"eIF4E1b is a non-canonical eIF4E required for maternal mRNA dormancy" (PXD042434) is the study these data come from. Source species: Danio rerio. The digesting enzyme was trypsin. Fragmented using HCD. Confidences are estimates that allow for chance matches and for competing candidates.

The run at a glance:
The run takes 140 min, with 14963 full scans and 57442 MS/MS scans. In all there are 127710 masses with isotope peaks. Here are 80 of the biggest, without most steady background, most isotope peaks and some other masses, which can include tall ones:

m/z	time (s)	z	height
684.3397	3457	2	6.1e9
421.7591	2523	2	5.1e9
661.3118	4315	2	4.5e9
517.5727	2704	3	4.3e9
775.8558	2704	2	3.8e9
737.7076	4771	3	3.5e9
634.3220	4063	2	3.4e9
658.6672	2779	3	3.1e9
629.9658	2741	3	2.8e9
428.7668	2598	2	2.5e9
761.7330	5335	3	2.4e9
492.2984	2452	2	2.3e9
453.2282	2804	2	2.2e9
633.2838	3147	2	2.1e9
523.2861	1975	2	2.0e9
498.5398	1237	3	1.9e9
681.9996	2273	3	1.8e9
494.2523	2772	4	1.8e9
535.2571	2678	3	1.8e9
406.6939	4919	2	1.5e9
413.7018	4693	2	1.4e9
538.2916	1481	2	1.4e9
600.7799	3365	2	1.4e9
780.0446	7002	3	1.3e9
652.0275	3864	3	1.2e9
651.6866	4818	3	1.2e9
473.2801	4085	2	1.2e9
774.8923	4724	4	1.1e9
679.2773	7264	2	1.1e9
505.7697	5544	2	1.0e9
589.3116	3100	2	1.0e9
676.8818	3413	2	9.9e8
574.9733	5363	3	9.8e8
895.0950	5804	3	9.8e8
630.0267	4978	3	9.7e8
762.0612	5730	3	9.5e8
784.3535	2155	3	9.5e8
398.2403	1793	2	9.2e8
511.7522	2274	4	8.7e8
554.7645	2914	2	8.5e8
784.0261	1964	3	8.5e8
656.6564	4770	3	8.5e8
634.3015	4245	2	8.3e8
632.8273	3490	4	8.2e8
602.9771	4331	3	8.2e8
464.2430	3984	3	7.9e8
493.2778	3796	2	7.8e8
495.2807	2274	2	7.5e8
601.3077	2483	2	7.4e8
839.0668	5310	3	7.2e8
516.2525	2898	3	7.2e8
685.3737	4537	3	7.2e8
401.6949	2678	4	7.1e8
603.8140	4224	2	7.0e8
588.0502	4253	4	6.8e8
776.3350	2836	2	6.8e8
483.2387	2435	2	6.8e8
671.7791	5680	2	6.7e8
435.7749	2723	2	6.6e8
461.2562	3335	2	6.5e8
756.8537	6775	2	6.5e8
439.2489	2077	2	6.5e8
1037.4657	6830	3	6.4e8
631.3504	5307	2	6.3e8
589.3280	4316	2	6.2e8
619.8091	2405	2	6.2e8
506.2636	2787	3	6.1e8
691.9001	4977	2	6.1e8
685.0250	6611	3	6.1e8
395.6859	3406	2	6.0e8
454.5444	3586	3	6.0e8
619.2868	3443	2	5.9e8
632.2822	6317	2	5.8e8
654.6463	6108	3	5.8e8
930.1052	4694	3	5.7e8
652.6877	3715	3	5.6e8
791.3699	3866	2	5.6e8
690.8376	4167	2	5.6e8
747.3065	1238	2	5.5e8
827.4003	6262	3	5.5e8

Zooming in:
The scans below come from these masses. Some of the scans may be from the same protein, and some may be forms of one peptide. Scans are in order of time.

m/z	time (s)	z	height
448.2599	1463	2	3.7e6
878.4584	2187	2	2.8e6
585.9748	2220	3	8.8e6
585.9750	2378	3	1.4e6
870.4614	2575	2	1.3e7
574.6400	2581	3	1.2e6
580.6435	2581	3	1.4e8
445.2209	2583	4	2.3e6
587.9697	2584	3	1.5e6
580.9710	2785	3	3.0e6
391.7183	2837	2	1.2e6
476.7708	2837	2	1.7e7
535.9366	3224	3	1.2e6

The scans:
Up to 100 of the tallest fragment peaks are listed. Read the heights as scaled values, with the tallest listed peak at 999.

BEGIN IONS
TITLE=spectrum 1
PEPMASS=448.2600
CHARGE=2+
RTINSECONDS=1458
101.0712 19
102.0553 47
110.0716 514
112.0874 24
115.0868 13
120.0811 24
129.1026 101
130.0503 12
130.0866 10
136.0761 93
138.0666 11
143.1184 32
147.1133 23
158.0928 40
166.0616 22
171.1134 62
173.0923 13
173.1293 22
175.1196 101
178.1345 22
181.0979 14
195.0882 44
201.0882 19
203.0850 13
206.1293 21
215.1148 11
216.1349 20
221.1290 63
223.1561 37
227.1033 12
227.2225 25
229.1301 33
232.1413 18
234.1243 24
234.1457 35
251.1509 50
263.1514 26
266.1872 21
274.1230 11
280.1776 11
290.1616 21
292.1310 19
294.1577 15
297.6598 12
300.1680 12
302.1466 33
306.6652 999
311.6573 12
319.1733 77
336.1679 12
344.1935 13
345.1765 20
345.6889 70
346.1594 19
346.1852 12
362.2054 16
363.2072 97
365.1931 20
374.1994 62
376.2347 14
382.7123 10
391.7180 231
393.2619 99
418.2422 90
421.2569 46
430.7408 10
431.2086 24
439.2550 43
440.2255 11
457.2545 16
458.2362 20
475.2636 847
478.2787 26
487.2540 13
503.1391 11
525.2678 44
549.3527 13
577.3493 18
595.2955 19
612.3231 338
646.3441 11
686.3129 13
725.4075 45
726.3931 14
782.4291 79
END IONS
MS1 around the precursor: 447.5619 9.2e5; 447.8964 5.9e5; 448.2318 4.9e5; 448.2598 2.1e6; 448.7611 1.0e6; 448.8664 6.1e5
Potential peptides:
1. LGLHGVSGR: confident, 99%
Source protein: Zgc:55673 protein (lsm14b, A8E580)
Peak annotations: y1 +R (175.1196); y2 +G (232.1413); y3 +S (319.1733); y4 +V (418.2422); y5 +G (475.2636); y6 +H (612.3231); y6++ (306.6652); y7 +L (725.4075); y7++ (363.2072); y8 +G (782.4291); y8++ (391.7180); b2 +LG (171.1134); b4 +LH (421.2569); b5 +G (478.2787); b6 +V (577.3493); y1-NH3 (158.0928); y2-NH3 (215.1148); y3-NH3 (302.1466); y5-H2O (457.2545); y5-NH3 (458.2362); y5-H2O++ (229.1301); y6-NH3 (595.2955); y6-H2O++ (297.6598); y8-H2O++ (382.7123); b3-H2O (266.1872); a2 (143.1184); a4 (393.2619); a6 (549.3527); precursor-H2O++ (439.2550); internal HG (195.0882); internal LH-CO (223.1561); internal LH (251.1509); internal HGV (294.1577); internal GLHG (365.1931); Imm-H (110.0716); Imm-R-NH3 (112.0874)

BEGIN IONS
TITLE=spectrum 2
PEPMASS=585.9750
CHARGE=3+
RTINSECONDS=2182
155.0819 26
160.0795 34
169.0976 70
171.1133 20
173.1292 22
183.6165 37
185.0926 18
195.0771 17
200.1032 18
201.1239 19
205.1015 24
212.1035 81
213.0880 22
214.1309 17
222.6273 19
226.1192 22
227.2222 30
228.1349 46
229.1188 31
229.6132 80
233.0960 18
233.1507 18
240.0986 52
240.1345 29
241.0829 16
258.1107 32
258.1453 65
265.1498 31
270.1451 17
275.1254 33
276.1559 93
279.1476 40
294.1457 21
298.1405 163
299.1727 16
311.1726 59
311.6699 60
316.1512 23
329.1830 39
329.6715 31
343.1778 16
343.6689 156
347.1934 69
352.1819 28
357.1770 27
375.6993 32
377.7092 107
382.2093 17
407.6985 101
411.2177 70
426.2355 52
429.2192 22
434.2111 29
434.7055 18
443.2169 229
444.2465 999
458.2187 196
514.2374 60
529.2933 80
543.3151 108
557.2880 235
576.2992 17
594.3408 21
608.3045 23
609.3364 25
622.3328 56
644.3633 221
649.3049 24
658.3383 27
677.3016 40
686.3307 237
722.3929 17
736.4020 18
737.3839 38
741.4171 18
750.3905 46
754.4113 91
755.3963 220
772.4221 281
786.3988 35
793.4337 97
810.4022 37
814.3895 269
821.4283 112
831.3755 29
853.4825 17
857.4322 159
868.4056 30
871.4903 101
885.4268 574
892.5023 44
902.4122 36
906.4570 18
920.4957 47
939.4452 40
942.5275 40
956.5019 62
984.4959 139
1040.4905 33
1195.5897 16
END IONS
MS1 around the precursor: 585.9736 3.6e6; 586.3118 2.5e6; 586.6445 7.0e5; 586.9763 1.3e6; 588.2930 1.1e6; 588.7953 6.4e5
Potential peptides:
1. RGPM(ox)VEQAVQTVPAEK: confident, 99%
Source protein: Zgc:55673 protein (lsm14b, A8E580)
Peak annotations: y2 +EK (276.1559); y3 +A (347.1934); y4 +P (444.2465); y4++ (222.6273); y5 +V (543.3151); y6 +T (644.3633); y7 +Q (772.4221); y8 +V (871.4903); y9 +A (942.5275); b2 +RG (214.1309); b4 +PM(ox) (458.2187); b4++ (229.6132); b5 +V (557.2880); b5++ (279.1476); b6 +E (686.3307); b6++ (343.6689); b7 +Q (814.3895); b7++ (407.6985); b8 +A (885.4268); b8++ (443.2169); b9 +V (984.4959); y2-H2O (258.1453); y3-H2O (329.1830); y4-H2O (426.2355); y7-H2O (754.4113); y7-NH3 (755.3963); y7-H2O++ (377.7092); y8-H2O (853.4825); b5-H2O++ (270.1451); b6-CH4SO (622.3328); b7-CH4SO (750.3905); b8-CH4SO (821.4283); b8-NH3 (868.4056); b8-H2O++ (434.2111); b8-NH3++ (434.7055); b9-CH4SO (920.4957); b11-H2O (1195.5897); a5 (529.2933); a6 (658.3383); a7 (786.3988); a8 (857.4322); a9 (956.5019); internal GP (155.0819); internal PA (169.0976); internal AV (171.1133); internal TV-CO (173.1292); internal QA (200.1032); internal TV (201.1239); internal VQ (228.1349); internal VE (229.1188); internal EQ-H2O (240.0986); internal EQ (258.1107); internal PAE (298.1405); internal QAV (299.1727); internal VEQ (357.1770)

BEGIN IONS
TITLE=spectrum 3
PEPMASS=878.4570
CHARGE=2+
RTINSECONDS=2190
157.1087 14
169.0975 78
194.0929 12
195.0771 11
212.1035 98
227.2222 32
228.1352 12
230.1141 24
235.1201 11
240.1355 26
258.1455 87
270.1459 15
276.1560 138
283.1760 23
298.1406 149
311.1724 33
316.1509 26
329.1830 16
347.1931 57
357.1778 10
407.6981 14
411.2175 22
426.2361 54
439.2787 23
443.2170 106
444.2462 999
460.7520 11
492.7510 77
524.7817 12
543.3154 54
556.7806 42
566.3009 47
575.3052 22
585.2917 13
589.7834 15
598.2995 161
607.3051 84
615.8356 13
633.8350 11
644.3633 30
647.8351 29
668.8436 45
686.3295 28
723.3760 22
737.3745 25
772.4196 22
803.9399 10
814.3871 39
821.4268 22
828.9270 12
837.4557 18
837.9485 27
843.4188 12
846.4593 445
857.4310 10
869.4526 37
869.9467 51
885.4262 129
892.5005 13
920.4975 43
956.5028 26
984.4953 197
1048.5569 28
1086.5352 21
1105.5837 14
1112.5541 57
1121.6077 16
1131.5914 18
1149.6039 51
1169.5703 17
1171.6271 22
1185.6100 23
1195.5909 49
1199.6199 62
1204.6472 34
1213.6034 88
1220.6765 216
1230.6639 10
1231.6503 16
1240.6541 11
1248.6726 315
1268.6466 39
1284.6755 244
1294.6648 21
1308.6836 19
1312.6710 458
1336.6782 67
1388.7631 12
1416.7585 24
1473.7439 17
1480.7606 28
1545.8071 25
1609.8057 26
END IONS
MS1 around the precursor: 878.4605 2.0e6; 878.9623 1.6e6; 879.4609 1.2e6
Same neutral mass as scan 2, at another charge and at about the same time. The peaks in common include scan 2's b8++, b9, y2, y3, y4, y5, y6 and y7.
Potential peptides:
1. RGPM(ox)VEQAVQTVPAEK: confident, 99%
Source protein: Zgc:55673 protein (lsm14b, A8E580)
Peak annotations: y2 +EK (276.1560); y3 +A (347.1931); y4 +P (444.2462); y5 +V (543.3154); y6 +T (644.3633); y7 +Q (772.4196); y11 (1199.6199); y13++ +M(ox)V (723.3760); b6 (686.3295); b7 +Q (814.3871); b8 +A (885.4262); b8++ (443.2170); b9 +V (984.4953); b9++ (492.7510); b10 +Q (1112.5541); b10++ (556.7806); b11 +T (1213.6034); b11++ (607.3051); b12 +V (1312.6710); b14 +PA (1480.7606); b15 +E (1609.8057); y2-H2O (258.1455); y3-H2O (329.1830); y4-H2O (426.2361); b8-CH4SO (821.4268); b9-CH4SO (920.4975); b10-CH4SO (1048.5569); b11-CH4SO (1149.6039); b11-H2O (1195.5909); b11-H2O++ (598.2995); b12-CH4SO (1248.6726); b12-H2O (1294.6648); b12-H2O++ (647.8351); b14-CH4SO (1416.7585); b15-CH4SO (1545.8071); a8 (857.4310); a9 (956.5028); a11 (1185.6100); a12 (1284.6755); precursor-CH4SO++ (846.4593); precursor-H2O++ (869.4526); precursor-NH3++ (869.9467); internal PA (169.0975); internal QT-H2O (212.1035); internal VQ (228.1352); internal QT (230.1141); internal PAE (298.1406); internal VEQ (357.1778)

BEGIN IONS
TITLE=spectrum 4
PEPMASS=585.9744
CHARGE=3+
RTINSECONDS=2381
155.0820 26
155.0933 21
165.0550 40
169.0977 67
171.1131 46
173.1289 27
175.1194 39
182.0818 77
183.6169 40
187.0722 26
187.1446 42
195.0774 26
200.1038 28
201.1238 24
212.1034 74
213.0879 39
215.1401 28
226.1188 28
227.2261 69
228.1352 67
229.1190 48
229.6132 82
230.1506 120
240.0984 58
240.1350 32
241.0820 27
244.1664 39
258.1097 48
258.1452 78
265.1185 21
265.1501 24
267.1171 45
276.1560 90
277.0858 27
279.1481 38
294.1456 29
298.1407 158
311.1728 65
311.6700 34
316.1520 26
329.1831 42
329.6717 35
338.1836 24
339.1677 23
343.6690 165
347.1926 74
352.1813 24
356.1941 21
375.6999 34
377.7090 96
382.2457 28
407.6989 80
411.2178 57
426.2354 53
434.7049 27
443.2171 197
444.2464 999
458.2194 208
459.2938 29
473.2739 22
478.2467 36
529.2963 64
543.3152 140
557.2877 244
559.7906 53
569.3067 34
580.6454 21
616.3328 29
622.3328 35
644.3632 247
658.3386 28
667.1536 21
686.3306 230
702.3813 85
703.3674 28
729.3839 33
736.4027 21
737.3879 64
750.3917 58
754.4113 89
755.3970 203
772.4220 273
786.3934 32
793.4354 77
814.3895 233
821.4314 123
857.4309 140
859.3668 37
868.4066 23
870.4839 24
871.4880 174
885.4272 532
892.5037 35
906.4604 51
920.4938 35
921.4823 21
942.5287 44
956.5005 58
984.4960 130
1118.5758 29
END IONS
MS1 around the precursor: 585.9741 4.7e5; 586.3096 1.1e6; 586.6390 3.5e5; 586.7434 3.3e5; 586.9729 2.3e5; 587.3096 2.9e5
The same precursor as scan 2, but 3 min later. Recurring here: that scan's y2, y3, y4, y5, y6, y7, y8 and y9.
Potential peptides:
1. RGPM(ox)VEQAVQTVPAEK: confident, 99%
Source protein: Zgc:55673 protein (lsm14b, A8E580)
Peak annotations: y2 +EK (276.1560); y3 +A (347.1926); y4 +P (444.2464); y5 +V (543.3152); y6 +T (644.3632); y7 +Q (772.4220); y8 +V (871.4880); y9 +A (942.5287); b4 (458.2194); b4++ (229.6132); b5 +V (557.2877); b5++ (279.1481); b6 +E (686.3306); b6++ (343.6690); b7 +Q (814.3895); b7++ (407.6989); b8 +A (885.4272); b8++ (443.2171); b9 +V (984.4960); y2-H2O (258.1452); y3-H2O (329.1831); y4-H2O (426.2354); y7-H2O (754.4113); y7-NH3 (755.3970); y7-H2O++ (377.7090); b6-CH4SO (622.3328); b7-CH4SO (750.3917); b8-CH4SO (821.4314); b8-NH3 (868.4066); b8-NH3++ (434.7049); b9-CH4SO (920.4938); a5 (529.2963); a6 (658.3386); a7 (786.3934); a8 (857.4309); a9 (956.5005); internal GP (155.0820); internal PA (169.0977); internal AV (171.1131); internal TV-CO (173.1289); internal QA (200.1038); internal TV (201.1238); internal VQ (228.1352); internal VE (229.1190); internal EQ-H2O (240.0984); internal EQ (258.1097); internal PAE (298.1407)

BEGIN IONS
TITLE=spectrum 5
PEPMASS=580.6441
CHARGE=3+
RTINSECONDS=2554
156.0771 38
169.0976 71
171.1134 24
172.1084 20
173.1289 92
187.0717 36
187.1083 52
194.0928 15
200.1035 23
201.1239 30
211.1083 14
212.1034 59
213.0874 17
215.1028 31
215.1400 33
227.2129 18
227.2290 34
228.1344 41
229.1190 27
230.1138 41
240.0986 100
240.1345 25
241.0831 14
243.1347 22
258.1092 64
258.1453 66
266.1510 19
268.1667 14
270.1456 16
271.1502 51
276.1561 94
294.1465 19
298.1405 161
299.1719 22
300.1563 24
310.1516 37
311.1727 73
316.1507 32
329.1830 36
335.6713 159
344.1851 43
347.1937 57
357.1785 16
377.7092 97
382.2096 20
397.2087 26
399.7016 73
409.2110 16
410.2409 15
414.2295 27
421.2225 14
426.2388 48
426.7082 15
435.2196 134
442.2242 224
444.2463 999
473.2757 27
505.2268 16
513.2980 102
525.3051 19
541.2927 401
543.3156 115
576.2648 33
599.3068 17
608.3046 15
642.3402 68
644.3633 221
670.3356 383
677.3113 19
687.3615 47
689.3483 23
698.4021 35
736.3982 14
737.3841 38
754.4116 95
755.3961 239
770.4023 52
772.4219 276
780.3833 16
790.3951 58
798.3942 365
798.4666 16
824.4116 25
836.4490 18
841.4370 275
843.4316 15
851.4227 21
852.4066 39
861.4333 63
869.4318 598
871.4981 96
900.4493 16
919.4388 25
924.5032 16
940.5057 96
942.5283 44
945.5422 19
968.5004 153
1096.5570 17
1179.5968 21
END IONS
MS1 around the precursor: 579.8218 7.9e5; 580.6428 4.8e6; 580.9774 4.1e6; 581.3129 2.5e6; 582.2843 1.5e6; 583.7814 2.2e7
Compared with scan 3, this peptide measures about 15.99 Da lighter. Shared peaks include scan 3's y2, y3, y4, y5, y6 and y7. Moved by the same mass, divided by the ion's charge: scan 3's b6 to 670.3356, b7 to 798.3942, b8 to 869.4318, b8++ to 435.2196, b9 to 968.5004.
Potential peptides:
1. RGPMVEQAVQTVPAEK: confident, 99%
Source protein: Zgc:55673 protein (lsm14b, A8E580)
Peak annotations: y2 +EK (276.1561); y3 +A (347.1937); y4 +P (444.2463); y5 +V (543.3156); y6 +T (644.3633); y7 +Q (772.4219); y8 +V (871.4981); y9 +A (942.5283); b4 (442.2242); b5 +V (541.2927); b5++ (271.1502); b6 +E (670.3356); b6++ (335.6713); b7 +Q (798.3942); b7++ (399.7016); b8 +A (869.4318); b8++ (435.2196); b9 +V (968.5004); b10 +Q (1096.5570); b11++ +T (599.3068); y2-H2O (258.1453); y3-H2O (329.1830); y4-H2O (426.2388); y5-H2O (525.3051); y7-H2O (754.4116); y7-NH3 (755.3961); y7-H2O++ (377.7092); b7-H2O (780.3833); b8-H2O (851.4227); b8-NH3 (852.4066); b8-NH3++ (426.7082); b11-H2O (1179.5968); a4 (414.2295); a5 (513.2980); a6 (642.3402); a7 (770.4023); a8 (841.4370); a9 (940.5057); internal PA (169.0976); internal AV (171.1134); internal QA-CO (172.1084); internal TV-CO (173.1289); internal QA (200.1035); internal TV (201.1239); internal VE-H2O (211.1083); internal QT-H2O (212.1034); internal VQ (228.1344); internal VE (229.1190); internal QT (230.1138); internal EQ-H2O (240.0986); internal EQ (258.1092); internal VPA (268.1667); internal PAE (298.1405); internal QAV (299.1719); internal VEQ (357.1785); internal VPAE (397.2087)

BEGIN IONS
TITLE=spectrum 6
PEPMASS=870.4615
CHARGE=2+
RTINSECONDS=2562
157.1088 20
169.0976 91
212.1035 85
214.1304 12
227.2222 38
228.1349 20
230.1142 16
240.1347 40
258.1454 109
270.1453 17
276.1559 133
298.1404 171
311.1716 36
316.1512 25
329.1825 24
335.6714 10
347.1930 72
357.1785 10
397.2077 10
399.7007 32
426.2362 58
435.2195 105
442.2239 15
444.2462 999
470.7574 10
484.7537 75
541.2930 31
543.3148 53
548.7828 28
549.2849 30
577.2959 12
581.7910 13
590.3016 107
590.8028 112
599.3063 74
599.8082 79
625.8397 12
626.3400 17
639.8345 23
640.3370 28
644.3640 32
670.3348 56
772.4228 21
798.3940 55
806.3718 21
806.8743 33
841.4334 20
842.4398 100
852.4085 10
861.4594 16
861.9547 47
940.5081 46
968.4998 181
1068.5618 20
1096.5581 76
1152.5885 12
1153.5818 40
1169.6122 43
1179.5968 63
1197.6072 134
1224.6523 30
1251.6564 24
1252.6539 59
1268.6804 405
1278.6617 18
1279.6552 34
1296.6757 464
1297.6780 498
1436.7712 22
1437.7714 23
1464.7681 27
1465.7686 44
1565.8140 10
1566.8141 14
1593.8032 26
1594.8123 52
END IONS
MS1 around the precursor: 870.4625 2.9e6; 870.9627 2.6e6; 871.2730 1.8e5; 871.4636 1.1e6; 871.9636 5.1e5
The same neutral mass as scan 5, in a different charge state and at about the same time. Recurring here: that scan's b10, b11++, y2, y3, y4, y5, y6 and y7.
Potential peptides:
1. RGPMVEQAVQTVPAEK: confident, 99%
Source protein: Zgc:55673 protein (lsm14b, A8E580)
Peak annotations: y2 +EK (276.1559); y3 +A (347.1930); y4 +P (444.2462); y5 +V (543.3148); y6 +T (644.3640); y7 +Q (772.4228); b2 +RG (214.1304); b4 +PM (442.2239); b5 +V (541.2930); b6 +E (670.3348); b7 +Q (798.3940); b8++ +A (435.2195); b9 +V (968.4998); b9++ (484.7537); b10 +Q (1096.5581); b10++ (548.7828); b11 +T (1197.6072); b11++ (599.3063); b12 +V (1296.6757); b14 +PA (1464.7681); b15 +E (1593.8032); y2-H2O (258.1454); y3-H2O (329.1825); y4-H2O (426.2362); y15-H2O (1565.8140); b8-NH3 (852.4085); b11-H2O (1179.5968); b11-H2O++ (590.3016); b12-H2O (1278.6617); b12-NH3 (1279.6552); b12-H2O++ (639.8345); a9 (940.5081); a10 (1068.5618); a11 (1169.6122); a12 (1268.6804); a14 (1436.7712); precursor-H2O++ (861.4594); precursor-NH3++ (861.9547); internal PA (169.0976); internal QT-H2O (212.1035); internal VQ (228.1349); internal QT (230.1142); internal PAE (298.1404); internal VEQ (357.1785); internal VPAE (397.2077); b10++ isotope (549.2849); b11-H2O++ isotope (590.8028); b11++ isotope (599.8082); b12-H2O++ isotope (640.3370); b12 isotope (1297.6780); a14 isotope (1437.7714); b14 isotope (1465.7686); y15-H2O isotope (1566.8141)

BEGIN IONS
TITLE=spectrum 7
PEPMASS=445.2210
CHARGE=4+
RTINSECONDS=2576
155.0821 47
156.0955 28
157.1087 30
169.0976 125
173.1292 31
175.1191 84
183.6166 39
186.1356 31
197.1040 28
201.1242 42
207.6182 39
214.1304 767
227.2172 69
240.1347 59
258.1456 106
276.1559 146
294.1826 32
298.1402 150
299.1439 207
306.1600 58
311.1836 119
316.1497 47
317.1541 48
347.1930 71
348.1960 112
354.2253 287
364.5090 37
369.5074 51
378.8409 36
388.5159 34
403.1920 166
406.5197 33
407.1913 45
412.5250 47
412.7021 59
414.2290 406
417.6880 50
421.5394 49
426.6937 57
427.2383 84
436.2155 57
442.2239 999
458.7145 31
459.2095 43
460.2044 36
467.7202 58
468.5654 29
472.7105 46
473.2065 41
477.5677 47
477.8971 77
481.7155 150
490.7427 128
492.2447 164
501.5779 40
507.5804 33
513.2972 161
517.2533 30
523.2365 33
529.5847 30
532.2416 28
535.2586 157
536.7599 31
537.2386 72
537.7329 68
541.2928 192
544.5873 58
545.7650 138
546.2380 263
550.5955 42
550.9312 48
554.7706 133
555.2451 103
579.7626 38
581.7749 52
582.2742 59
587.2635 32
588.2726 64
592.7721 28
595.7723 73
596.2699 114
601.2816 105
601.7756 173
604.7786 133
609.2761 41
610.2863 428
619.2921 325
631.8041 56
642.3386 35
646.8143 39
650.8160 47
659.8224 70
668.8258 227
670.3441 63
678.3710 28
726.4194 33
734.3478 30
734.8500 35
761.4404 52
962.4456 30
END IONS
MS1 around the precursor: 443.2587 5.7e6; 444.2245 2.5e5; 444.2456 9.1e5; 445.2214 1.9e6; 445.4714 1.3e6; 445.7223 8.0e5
Potential peptides: no peptide assigned

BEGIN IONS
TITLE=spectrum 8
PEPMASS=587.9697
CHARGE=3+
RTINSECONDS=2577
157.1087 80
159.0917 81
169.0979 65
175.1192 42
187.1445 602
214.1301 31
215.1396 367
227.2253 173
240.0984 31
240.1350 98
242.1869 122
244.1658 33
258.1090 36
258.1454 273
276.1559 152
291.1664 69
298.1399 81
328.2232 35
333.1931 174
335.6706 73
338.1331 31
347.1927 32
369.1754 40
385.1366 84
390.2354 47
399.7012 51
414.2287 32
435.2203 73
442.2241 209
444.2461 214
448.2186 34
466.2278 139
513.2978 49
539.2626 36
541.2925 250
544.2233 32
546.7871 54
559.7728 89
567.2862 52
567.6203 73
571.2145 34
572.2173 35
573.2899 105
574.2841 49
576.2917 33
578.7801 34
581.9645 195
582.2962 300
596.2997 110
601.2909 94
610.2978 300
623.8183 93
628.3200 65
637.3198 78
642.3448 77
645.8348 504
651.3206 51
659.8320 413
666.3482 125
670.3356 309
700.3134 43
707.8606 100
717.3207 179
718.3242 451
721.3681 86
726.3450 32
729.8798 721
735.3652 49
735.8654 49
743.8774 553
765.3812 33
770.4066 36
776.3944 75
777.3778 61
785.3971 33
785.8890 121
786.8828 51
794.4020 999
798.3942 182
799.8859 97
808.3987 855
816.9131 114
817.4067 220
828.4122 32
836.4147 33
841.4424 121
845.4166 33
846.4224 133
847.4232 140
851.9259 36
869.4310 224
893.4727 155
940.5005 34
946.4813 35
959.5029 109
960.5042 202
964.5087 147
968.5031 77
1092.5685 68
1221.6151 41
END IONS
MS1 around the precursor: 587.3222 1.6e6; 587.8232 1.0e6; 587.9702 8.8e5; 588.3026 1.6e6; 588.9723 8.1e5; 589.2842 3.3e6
Potential peptides: no confident match

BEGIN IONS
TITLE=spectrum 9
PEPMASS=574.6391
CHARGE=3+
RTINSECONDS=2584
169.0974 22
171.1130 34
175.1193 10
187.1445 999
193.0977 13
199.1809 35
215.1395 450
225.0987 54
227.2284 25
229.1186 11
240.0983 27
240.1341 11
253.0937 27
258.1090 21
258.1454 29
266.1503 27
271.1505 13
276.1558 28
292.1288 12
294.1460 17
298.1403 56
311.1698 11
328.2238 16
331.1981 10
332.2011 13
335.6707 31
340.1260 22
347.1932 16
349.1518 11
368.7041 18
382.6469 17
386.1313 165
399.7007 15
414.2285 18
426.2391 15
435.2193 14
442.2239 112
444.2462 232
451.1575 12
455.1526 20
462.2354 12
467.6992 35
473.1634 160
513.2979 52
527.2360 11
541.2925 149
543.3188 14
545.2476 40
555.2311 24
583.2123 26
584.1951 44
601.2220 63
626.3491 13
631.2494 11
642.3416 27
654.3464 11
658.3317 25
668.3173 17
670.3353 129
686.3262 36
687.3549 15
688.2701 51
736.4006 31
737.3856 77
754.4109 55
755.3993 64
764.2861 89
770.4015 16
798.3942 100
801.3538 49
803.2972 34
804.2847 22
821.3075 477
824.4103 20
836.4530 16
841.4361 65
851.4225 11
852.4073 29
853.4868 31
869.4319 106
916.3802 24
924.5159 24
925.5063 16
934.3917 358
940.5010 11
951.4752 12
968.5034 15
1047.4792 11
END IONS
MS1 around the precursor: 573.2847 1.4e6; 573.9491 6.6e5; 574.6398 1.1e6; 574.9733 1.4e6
Compared with scan 6, the neutral mass is about 18.01 Da lighter. The peaks in common include scan 6's b6, b7, b8++, b9, y2, y3, y4 and y5. Shifted by that mass: scan 6's y6 to 626.3491, y7 to 754.4109.
Potential peptides:
1. RGPMVEQAVQT(-h2o)VPAEK: probable, 90%
Source protein: Zgc:55673 protein (lsm14b, A8E580)
Peak annotations: y2 +EK (276.1558); y3 +A (347.1932); y4 +P (444.2462); y5 +V (543.3188); y6 +T(-h2o) (626.3491); y7 +Q (754.4109); y8 +V (853.4868); y9 +A (924.5159); b4 (442.2239); b5 +V (541.2925); b5++ (271.1505); b6 +E (670.3353); b6++ (335.6707); b7 +Q (798.3942); b7++ (399.7007); b8 +A (869.4319); b8++ (435.2193); b9 +V (968.5034); y2-H2O (258.1454); y4-H2O (426.2391); y7-H2O (736.4006); y7-NH3 (737.3856); y7-H2O++ (368.7041); y8-NH3 (836.4530); b8-H2O (851.4225); b8-NH3 (852.4073); b9-NH3 (951.4752); a4 (414.2285); a5 (513.2979); a6 (642.3416); a7 (770.4015); a8 (841.4361); a9 (940.5010); internal PAE (298.1403); internal VQT(-h2o) (311.1698)

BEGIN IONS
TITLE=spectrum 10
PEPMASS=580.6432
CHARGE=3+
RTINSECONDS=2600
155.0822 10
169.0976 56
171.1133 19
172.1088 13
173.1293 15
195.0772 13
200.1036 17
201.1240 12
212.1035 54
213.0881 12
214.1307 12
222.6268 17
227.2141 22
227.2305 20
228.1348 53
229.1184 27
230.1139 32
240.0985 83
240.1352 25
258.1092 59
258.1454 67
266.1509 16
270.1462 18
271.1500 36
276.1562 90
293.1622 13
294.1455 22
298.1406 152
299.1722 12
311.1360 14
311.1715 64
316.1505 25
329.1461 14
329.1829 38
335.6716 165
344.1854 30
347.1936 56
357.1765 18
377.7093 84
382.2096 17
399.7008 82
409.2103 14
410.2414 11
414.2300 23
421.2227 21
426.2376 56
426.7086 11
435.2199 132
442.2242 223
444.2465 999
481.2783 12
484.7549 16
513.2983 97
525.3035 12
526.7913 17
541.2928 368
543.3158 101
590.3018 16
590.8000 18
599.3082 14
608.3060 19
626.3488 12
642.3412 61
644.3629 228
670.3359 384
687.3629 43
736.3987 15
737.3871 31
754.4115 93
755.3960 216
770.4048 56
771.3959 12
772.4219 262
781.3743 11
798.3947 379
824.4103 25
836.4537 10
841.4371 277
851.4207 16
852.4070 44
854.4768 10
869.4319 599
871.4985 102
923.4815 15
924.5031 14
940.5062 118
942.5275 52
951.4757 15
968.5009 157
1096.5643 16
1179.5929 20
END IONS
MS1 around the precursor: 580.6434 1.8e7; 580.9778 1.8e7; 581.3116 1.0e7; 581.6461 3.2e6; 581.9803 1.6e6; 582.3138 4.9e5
The same neutral mass as scan 6, at another charge. Recurring here: that scan's b10, b11++, y2, y3, y4, y5, y6 and y7.
Potential peptides:
1. RGPMVEQAVQTVPAEK: confident, 99%
Source protein: Zgc:55673 protein (lsm14b, A8E580)
Peak annotations: y2 +EK (276.1562); y3 +A (347.1936); y4 +P (444.2465); y4++ (222.6268); y5 +V (543.3158); y6 +T (644.3629); y7 +Q (772.4219); y8 +V (871.4985); y9 +A (942.5275); b2 +RG (214.1307); b4 +PM (442.2242); b5 +V (541.2928); b5++ (271.1500); b6 +E (670.3359); b6++ (335.6716); b7 +Q (798.3947); b7++ (399.7008); b8 +A (869.4319); b8++ (435.2199); b9 +V (968.5009); b9++ (484.7549); b10 +Q (1096.5643); b11++ +T (599.3082); y2-H2O (258.1454); y3-H2O (329.1829); y4-H2O (426.2376); y5-H2O (525.3035); y6-H2O (626.3488); y7-H2O (754.4115); y7-NH3 (755.3960); y7-H2O++ (377.7093); y10-H2O++ (526.7913); b7-NH3 (781.3743); b8-H2O (851.4207); b8-NH3 (852.4070); b8-NH3++ (426.7086); b9-NH3 (951.4757); b11-H2O (1179.5929); b11-H2O++ (590.3018); b11-NH3++ (590.8000); a4 (414.2300); a5 (513.2983); a6 (642.3412); a7 (770.4048); a8 (841.4371); a9 (940.5062); internal GP (155.0822); internal PA (169.0976); internal AV (171.1133); internal QA-CO (172.1088); internal TV-CO (173.1293); internal QA (200.1036); internal TV (201.1240); internal QT-H2O (212.1035); internal VQ (228.1348); internal VE (229.1184); internal QT (230.1139); internal EQ-H2O (240.0985); internal EQ (258.1092); internal PAE (298.1406); internal QAV (299.1722); internal EQA-H2O (311.1360); internal EQA (329.1461); internal VEQ (357.1765)

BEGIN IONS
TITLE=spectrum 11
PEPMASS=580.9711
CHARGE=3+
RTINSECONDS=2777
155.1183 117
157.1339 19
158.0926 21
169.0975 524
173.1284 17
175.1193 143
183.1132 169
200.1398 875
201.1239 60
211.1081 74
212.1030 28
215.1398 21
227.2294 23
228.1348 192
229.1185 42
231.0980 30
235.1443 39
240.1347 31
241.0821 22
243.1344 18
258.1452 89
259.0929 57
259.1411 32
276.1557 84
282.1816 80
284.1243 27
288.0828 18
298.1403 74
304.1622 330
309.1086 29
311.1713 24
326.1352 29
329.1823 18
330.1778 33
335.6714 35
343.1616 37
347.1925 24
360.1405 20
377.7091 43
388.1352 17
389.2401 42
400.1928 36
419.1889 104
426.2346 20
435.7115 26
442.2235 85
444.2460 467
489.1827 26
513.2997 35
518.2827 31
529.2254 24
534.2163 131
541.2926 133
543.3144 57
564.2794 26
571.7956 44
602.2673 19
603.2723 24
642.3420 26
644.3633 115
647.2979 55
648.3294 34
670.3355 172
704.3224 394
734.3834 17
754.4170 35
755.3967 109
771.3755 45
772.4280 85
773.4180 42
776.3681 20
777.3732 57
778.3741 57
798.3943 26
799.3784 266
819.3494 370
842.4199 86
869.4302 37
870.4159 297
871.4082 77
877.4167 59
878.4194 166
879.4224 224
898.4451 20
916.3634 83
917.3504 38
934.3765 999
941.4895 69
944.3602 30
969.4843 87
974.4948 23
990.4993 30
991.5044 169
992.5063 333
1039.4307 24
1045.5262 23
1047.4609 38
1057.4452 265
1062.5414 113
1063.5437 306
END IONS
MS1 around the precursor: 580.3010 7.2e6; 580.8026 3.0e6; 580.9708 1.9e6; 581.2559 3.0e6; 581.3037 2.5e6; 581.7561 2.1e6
Compared with scan 5, this peptide measures about 0.98 Da heavier. The peaks in common include that scan's b6, b6++, y2, y3, y4, y5, y6 and y7. Moved by the same mass, divided by the ion's charge: that scan's b7 to 799.3784, b7++ to 400.1928, b8 to 870.4159, b8++ to 435.7115, b9 to 969.4843.
Potential peptides:
1. RGPMVEQ(deam)AVQTVPAEK: confident, 99%
Source protein: Zgc:55673 protein (lsm14b, A8E580)
Peak annotations: y2 +EK (276.1557); y3 +A (347.1925); y4 +P (444.2460); y5 +V (543.3144); y6 +T (644.3633); y7 +Q (772.4280); b4 (442.2235); b5 +V (541.2926); b6 +E (670.3355); b6++ (335.6714); b7 +Q(deam) (799.3784); b7++ (400.1928); b8 +A (870.4159); b8++ (435.7115); b9 +V (969.4843); y2-H2O (258.1452); y3-H2O (329.1823); y4-H2O (426.2346); y7-H2O (754.4170); y7-NH3 (755.3967); y7-H2O++ (377.7091); a5 (513.2997); a6 (642.3420); a8 (842.4199); a9 (941.4895); internal PAE (298.1403)

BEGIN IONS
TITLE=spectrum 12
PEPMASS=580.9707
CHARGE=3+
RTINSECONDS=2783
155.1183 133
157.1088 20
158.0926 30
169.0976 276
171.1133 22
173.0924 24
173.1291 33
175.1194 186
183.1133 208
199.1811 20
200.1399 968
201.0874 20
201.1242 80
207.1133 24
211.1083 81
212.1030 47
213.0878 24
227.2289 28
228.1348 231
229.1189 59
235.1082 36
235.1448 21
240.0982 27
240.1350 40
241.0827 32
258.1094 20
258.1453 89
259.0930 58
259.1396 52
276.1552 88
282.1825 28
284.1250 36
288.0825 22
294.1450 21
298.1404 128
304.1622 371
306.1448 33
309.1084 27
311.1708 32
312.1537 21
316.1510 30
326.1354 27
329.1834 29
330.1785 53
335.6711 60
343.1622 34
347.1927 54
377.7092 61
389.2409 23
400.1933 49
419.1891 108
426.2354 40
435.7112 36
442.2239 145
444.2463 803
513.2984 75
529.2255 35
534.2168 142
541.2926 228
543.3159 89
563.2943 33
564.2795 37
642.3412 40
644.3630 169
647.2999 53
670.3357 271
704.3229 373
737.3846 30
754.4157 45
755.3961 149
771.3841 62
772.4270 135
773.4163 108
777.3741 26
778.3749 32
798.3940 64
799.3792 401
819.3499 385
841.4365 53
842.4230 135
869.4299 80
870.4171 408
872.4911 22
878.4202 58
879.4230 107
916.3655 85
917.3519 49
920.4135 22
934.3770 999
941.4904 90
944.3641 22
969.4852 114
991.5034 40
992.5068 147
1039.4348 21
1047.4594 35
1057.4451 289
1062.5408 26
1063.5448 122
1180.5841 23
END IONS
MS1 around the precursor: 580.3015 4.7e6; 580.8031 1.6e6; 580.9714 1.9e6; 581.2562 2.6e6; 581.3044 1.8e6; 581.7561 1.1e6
Same precursor as scan 11 and at about the same time. Shared peaks include that scan's b8++, b9, y2, y3, y4, y5, y6 and y7.
Potential peptides:
1. RGPMVEQ(deam)AVQTVPAEK: confident, 99%
Source protein: Zgc:55673 protein (lsm14b, A8E580)
Peak annotations: y2 +EK (276.1552); y3 +A (347.1927); y4 +P (444.2463); y5 +V (543.3159); y6 +T (644.3630); y7 +Q (772.4270); b4 (442.2239); b5 +V (541.2926); b6 +E (670.3357); b6++ (335.6711); b7 +Q(deam) (799.3792); b7++ (400.1933); b8 +A (870.4171); b8++ (435.7112); b9 +V (969.4852); y2-H2O (258.1453); y3-H2O (329.1834); y4-H2O (426.2354); y7-H2O (754.4157); y7-NH3 (755.3961); y7-H2O++ (377.7092); b11-H2O (1180.5841); a5 (513.2984); a6 (642.3412); a7 (771.3841); a8 (842.4230); a9 (941.4904); internal PAE (298.1404)

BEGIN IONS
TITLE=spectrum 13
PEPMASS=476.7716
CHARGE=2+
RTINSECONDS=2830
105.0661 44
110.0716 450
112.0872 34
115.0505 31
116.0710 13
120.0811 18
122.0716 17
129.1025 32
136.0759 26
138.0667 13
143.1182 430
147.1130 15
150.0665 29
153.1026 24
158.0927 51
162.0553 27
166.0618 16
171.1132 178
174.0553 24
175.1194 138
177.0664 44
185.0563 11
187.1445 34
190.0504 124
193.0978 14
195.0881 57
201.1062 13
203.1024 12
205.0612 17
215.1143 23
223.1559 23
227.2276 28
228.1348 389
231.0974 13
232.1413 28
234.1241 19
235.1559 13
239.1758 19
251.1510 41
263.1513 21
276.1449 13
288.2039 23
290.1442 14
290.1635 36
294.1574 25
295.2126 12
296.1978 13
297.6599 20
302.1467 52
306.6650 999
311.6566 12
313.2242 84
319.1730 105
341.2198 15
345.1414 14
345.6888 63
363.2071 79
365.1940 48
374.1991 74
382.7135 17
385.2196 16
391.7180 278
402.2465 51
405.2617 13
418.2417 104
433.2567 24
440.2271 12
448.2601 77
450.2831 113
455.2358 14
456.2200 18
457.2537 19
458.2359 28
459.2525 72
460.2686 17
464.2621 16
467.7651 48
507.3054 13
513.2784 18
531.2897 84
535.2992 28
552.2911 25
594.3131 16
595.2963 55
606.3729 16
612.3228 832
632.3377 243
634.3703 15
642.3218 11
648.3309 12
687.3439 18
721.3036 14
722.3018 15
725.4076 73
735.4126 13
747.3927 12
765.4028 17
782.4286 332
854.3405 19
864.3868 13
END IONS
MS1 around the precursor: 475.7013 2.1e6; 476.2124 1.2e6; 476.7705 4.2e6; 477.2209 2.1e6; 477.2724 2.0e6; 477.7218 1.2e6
Relative to scan 1, this peptide measures about 57.02 Da heavier. The peaks in common include scan 1's y3, y4, y6, y6++, y7, y7++, y8 and y8++. Shifted by that mass: that scan's b2 to 228.1348 (b3 here), b5 to 535.2992 (b6 here), b6 to 634.3703 (b7 here).
Potential peptides:
1. GLGLHGVSGR: confident, 99%
Source protein: Zgc:55673 protein (lsm14b, A8E580)
Peak annotations: y1 +R (175.1194); y2 +G (232.1413); y3 +S (319.1730); y4 +V (418.2417); y6 +HG (612.3228); y6++ (306.6650); y7 +L (725.4076); y7++ (363.2071); y8 +G (782.4286); y8++ (391.7180); y9++ +L (448.2601); b2 +GL (171.1132); b3 +G (228.1348); b4 +L (341.2198); b6 +HG (535.2992); b7 +V (634.3703); y1-NH3 (158.0927); y2-NH3 (215.1143); y3-NH3 (302.1467); y5-H2O (457.2537); y5-NH3 (458.2359); y6-H2O (594.3131); y6-NH3 (595.2963); y6-H2O++ (297.6599); y8-NH3 (765.4028); y8-H2O++ (382.7135); b2-H2O (153.1026); b5-H2O (460.2686); a2 (143.1182); a4 (313.2242); a6 (507.3054); a7 (606.3729); precursor-H2O++ (467.7651); internal HG (195.0881); internal LH-CO (223.1559); internal LH (251.1510); internal HGV (294.1574); internal GLHG (365.1940); Imm-H (110.0716); Imm-R-NH3 (112.0872)

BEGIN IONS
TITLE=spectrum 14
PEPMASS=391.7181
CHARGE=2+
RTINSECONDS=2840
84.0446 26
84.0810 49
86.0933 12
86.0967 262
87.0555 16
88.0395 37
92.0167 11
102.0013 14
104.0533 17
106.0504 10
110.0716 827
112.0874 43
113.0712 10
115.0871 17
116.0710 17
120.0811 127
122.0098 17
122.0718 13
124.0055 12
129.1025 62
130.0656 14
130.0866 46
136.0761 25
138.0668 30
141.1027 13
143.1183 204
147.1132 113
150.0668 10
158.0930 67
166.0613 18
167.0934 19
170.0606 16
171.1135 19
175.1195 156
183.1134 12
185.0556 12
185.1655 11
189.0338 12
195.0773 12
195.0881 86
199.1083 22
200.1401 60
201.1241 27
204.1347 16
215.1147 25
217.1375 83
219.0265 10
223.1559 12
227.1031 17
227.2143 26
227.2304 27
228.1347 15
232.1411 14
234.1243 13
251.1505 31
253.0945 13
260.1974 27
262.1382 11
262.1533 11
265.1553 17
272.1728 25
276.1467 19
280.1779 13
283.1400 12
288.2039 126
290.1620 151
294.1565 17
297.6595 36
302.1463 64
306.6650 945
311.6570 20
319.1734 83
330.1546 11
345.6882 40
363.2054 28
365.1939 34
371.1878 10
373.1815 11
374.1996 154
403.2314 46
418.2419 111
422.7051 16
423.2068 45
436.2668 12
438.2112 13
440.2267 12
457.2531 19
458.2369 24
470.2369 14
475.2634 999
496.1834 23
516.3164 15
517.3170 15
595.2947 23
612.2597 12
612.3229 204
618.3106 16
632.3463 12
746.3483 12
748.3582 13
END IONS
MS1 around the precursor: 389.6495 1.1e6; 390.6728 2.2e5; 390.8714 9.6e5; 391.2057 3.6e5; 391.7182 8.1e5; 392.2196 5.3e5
Relative to scan 1, this peptide measures about 113.08 Da lighter. Recurring here: scan 1's y1, y2, y3, y4, y5, y6, y6++ and y7++. Moved by the same mass: scan 1's b5 to 365.1939 (b4 here).
Potential peptides:
1. GLHGVSGR: confident, 99%
Source protein: Zgc:55673 protein (lsm14b, A8E580)
Peak annotations: y1 +R (175.1195); y2 +G (232.1411); y3 +S (319.1734); y4 +V (418.2419); y5 +G (475.2634); y6 +H (612.3229); y6++ (306.6650); y7++ +L (363.2054); b2 +GL (171.1135); b4 +HG (365.1939); y1-NH3 (158.0930); y2-NH3 (215.1147); y3-NH3 (302.1463); y5-H2O (457.2531); y5-NH3 (458.2369); y6-NH3 (595.2947); y6-H2O++ (297.6595); b3-H2O (290.1620); a2 (143.1183); a3 (280.1779); internal HG-CO (167.0934); internal HG (195.0881); internal LH-CO (223.1559); internal LH (251.1505); internal HGV (294.1565); Imm-L/I (86.0967); Imm-H (110.0716); Imm-R-NH3 (112.0874)

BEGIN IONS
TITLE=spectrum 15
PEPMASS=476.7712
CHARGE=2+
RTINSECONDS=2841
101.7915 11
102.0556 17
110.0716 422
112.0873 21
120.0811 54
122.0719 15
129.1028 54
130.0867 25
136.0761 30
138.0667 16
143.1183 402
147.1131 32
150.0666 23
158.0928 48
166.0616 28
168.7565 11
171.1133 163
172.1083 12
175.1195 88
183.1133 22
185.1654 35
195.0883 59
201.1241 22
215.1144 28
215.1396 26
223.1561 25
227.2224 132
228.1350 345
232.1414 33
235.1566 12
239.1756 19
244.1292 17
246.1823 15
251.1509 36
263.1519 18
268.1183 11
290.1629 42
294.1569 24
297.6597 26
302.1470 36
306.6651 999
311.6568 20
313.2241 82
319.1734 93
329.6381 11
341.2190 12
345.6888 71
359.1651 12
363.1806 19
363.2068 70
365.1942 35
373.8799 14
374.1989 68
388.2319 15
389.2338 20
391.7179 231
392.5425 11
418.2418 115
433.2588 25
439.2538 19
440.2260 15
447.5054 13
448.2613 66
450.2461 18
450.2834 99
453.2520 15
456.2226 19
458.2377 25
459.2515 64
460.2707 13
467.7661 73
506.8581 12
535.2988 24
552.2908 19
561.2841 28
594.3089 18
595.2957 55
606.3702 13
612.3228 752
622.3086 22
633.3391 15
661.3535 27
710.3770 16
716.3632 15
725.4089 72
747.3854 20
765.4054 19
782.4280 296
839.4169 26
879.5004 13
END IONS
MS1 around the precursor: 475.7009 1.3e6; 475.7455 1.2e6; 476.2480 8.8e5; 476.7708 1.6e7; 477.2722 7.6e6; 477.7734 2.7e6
The same precursor as scan 13 and at about the same time. Recurring here: that scan's y4, y6, y6++, y7, y7++, y8, y8++ and y9++.
Potential peptides:
1. GLGLHGVSGR: confident, 99%
Source protein: Zgc:55673 protein (lsm14b, A8E580)
Peak annotations: y1 +R (175.1195); y2 +G (232.1414); y3 +S (319.1734); y4 +V (418.2418); y6 +HG (612.3228); y6++ (306.6651); y7 +L (725.4089); y7++ (363.2068); y8 +G (782.4280); y8++ (391.7179); y9++ +L (448.2613); b2 +GL (171.1133); b3 +G (228.1350); b4 +L (341.2190); b6 +HG (535.2988); y1-NH3 (158.0928); y2-NH3 (215.1144); y3-NH3 (302.1470); y5-NH3 (458.2377); y6-H2O (594.3089); y6-NH3 (595.2957); y6-H2O++ (297.6597); y8-NH3 (765.4054); y9-H2O++ (439.2538); b5-H2O (460.2707); a2 (143.1183); a4 (313.2241); precursor-H2O++ (467.7661); internal HG (195.0883); internal LH-CO (223.1561); internal GVS (244.1292); internal LH (251.1509); internal HGV (294.1569); internal GLHG (365.1942); Imm-H (110.0716); Imm-R-NH3 (112.0873)

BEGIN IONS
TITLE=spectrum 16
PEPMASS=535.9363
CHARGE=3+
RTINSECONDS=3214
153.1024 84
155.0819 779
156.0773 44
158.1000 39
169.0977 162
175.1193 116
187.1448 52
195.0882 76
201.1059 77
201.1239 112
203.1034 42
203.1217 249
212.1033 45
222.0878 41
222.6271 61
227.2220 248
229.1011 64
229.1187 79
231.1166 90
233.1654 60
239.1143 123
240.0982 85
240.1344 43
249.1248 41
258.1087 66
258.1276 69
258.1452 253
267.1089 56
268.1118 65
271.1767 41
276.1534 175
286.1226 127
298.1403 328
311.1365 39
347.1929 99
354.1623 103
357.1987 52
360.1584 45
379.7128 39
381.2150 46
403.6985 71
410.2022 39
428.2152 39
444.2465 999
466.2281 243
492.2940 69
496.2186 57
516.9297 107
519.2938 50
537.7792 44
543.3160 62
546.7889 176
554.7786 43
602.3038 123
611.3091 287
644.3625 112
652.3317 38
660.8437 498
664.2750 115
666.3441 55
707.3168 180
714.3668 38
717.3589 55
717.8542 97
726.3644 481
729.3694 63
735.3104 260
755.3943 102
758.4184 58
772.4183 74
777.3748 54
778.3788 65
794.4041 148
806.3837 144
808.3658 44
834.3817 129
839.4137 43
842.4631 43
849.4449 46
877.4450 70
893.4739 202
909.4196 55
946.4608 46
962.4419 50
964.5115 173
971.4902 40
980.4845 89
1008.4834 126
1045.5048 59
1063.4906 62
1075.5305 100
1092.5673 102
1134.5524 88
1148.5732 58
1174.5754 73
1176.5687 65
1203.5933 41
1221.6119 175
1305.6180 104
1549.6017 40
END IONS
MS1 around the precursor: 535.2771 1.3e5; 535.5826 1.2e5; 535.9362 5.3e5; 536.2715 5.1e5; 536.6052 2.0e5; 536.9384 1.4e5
Potential peptides: no reliable match

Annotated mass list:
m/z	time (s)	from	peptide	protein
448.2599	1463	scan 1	LGLHGVSGR	lsm14b
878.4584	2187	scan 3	RGPM(ox)VEQAVQTVPAEK	lsm14b
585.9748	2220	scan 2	RGPM(ox)VEQAVQTVPAEK	lsm14b
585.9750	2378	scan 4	RGPM(ox)VEQAVQTVPAEK	lsm14b
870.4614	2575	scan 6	RGPMVEQAVQTVPAEK	lsm14b
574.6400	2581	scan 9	RGPMVEQAVQT(-h2o)VPAEK	lsm14b
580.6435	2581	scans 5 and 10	RGPMVEQAVQTVPAEK	lsm14b
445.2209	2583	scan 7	unassigned	-
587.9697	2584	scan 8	unassigned	-
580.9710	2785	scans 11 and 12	RGPMVEQ(deam)AVQTVPAEK	lsm14b
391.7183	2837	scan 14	GLHGVSGR	lsm14b
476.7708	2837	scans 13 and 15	GLGLHGVSGR	lsm14b
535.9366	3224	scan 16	unassigned	-

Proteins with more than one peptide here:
- Scans 1, 2, 3, 4, 5, 6, 9, 10, 11, 12, 13, 14 and 15: 4 peptides of Zgc:55673 protein (lsm14b, A8E580). These scans cover residues 139-164 of its 380 residues.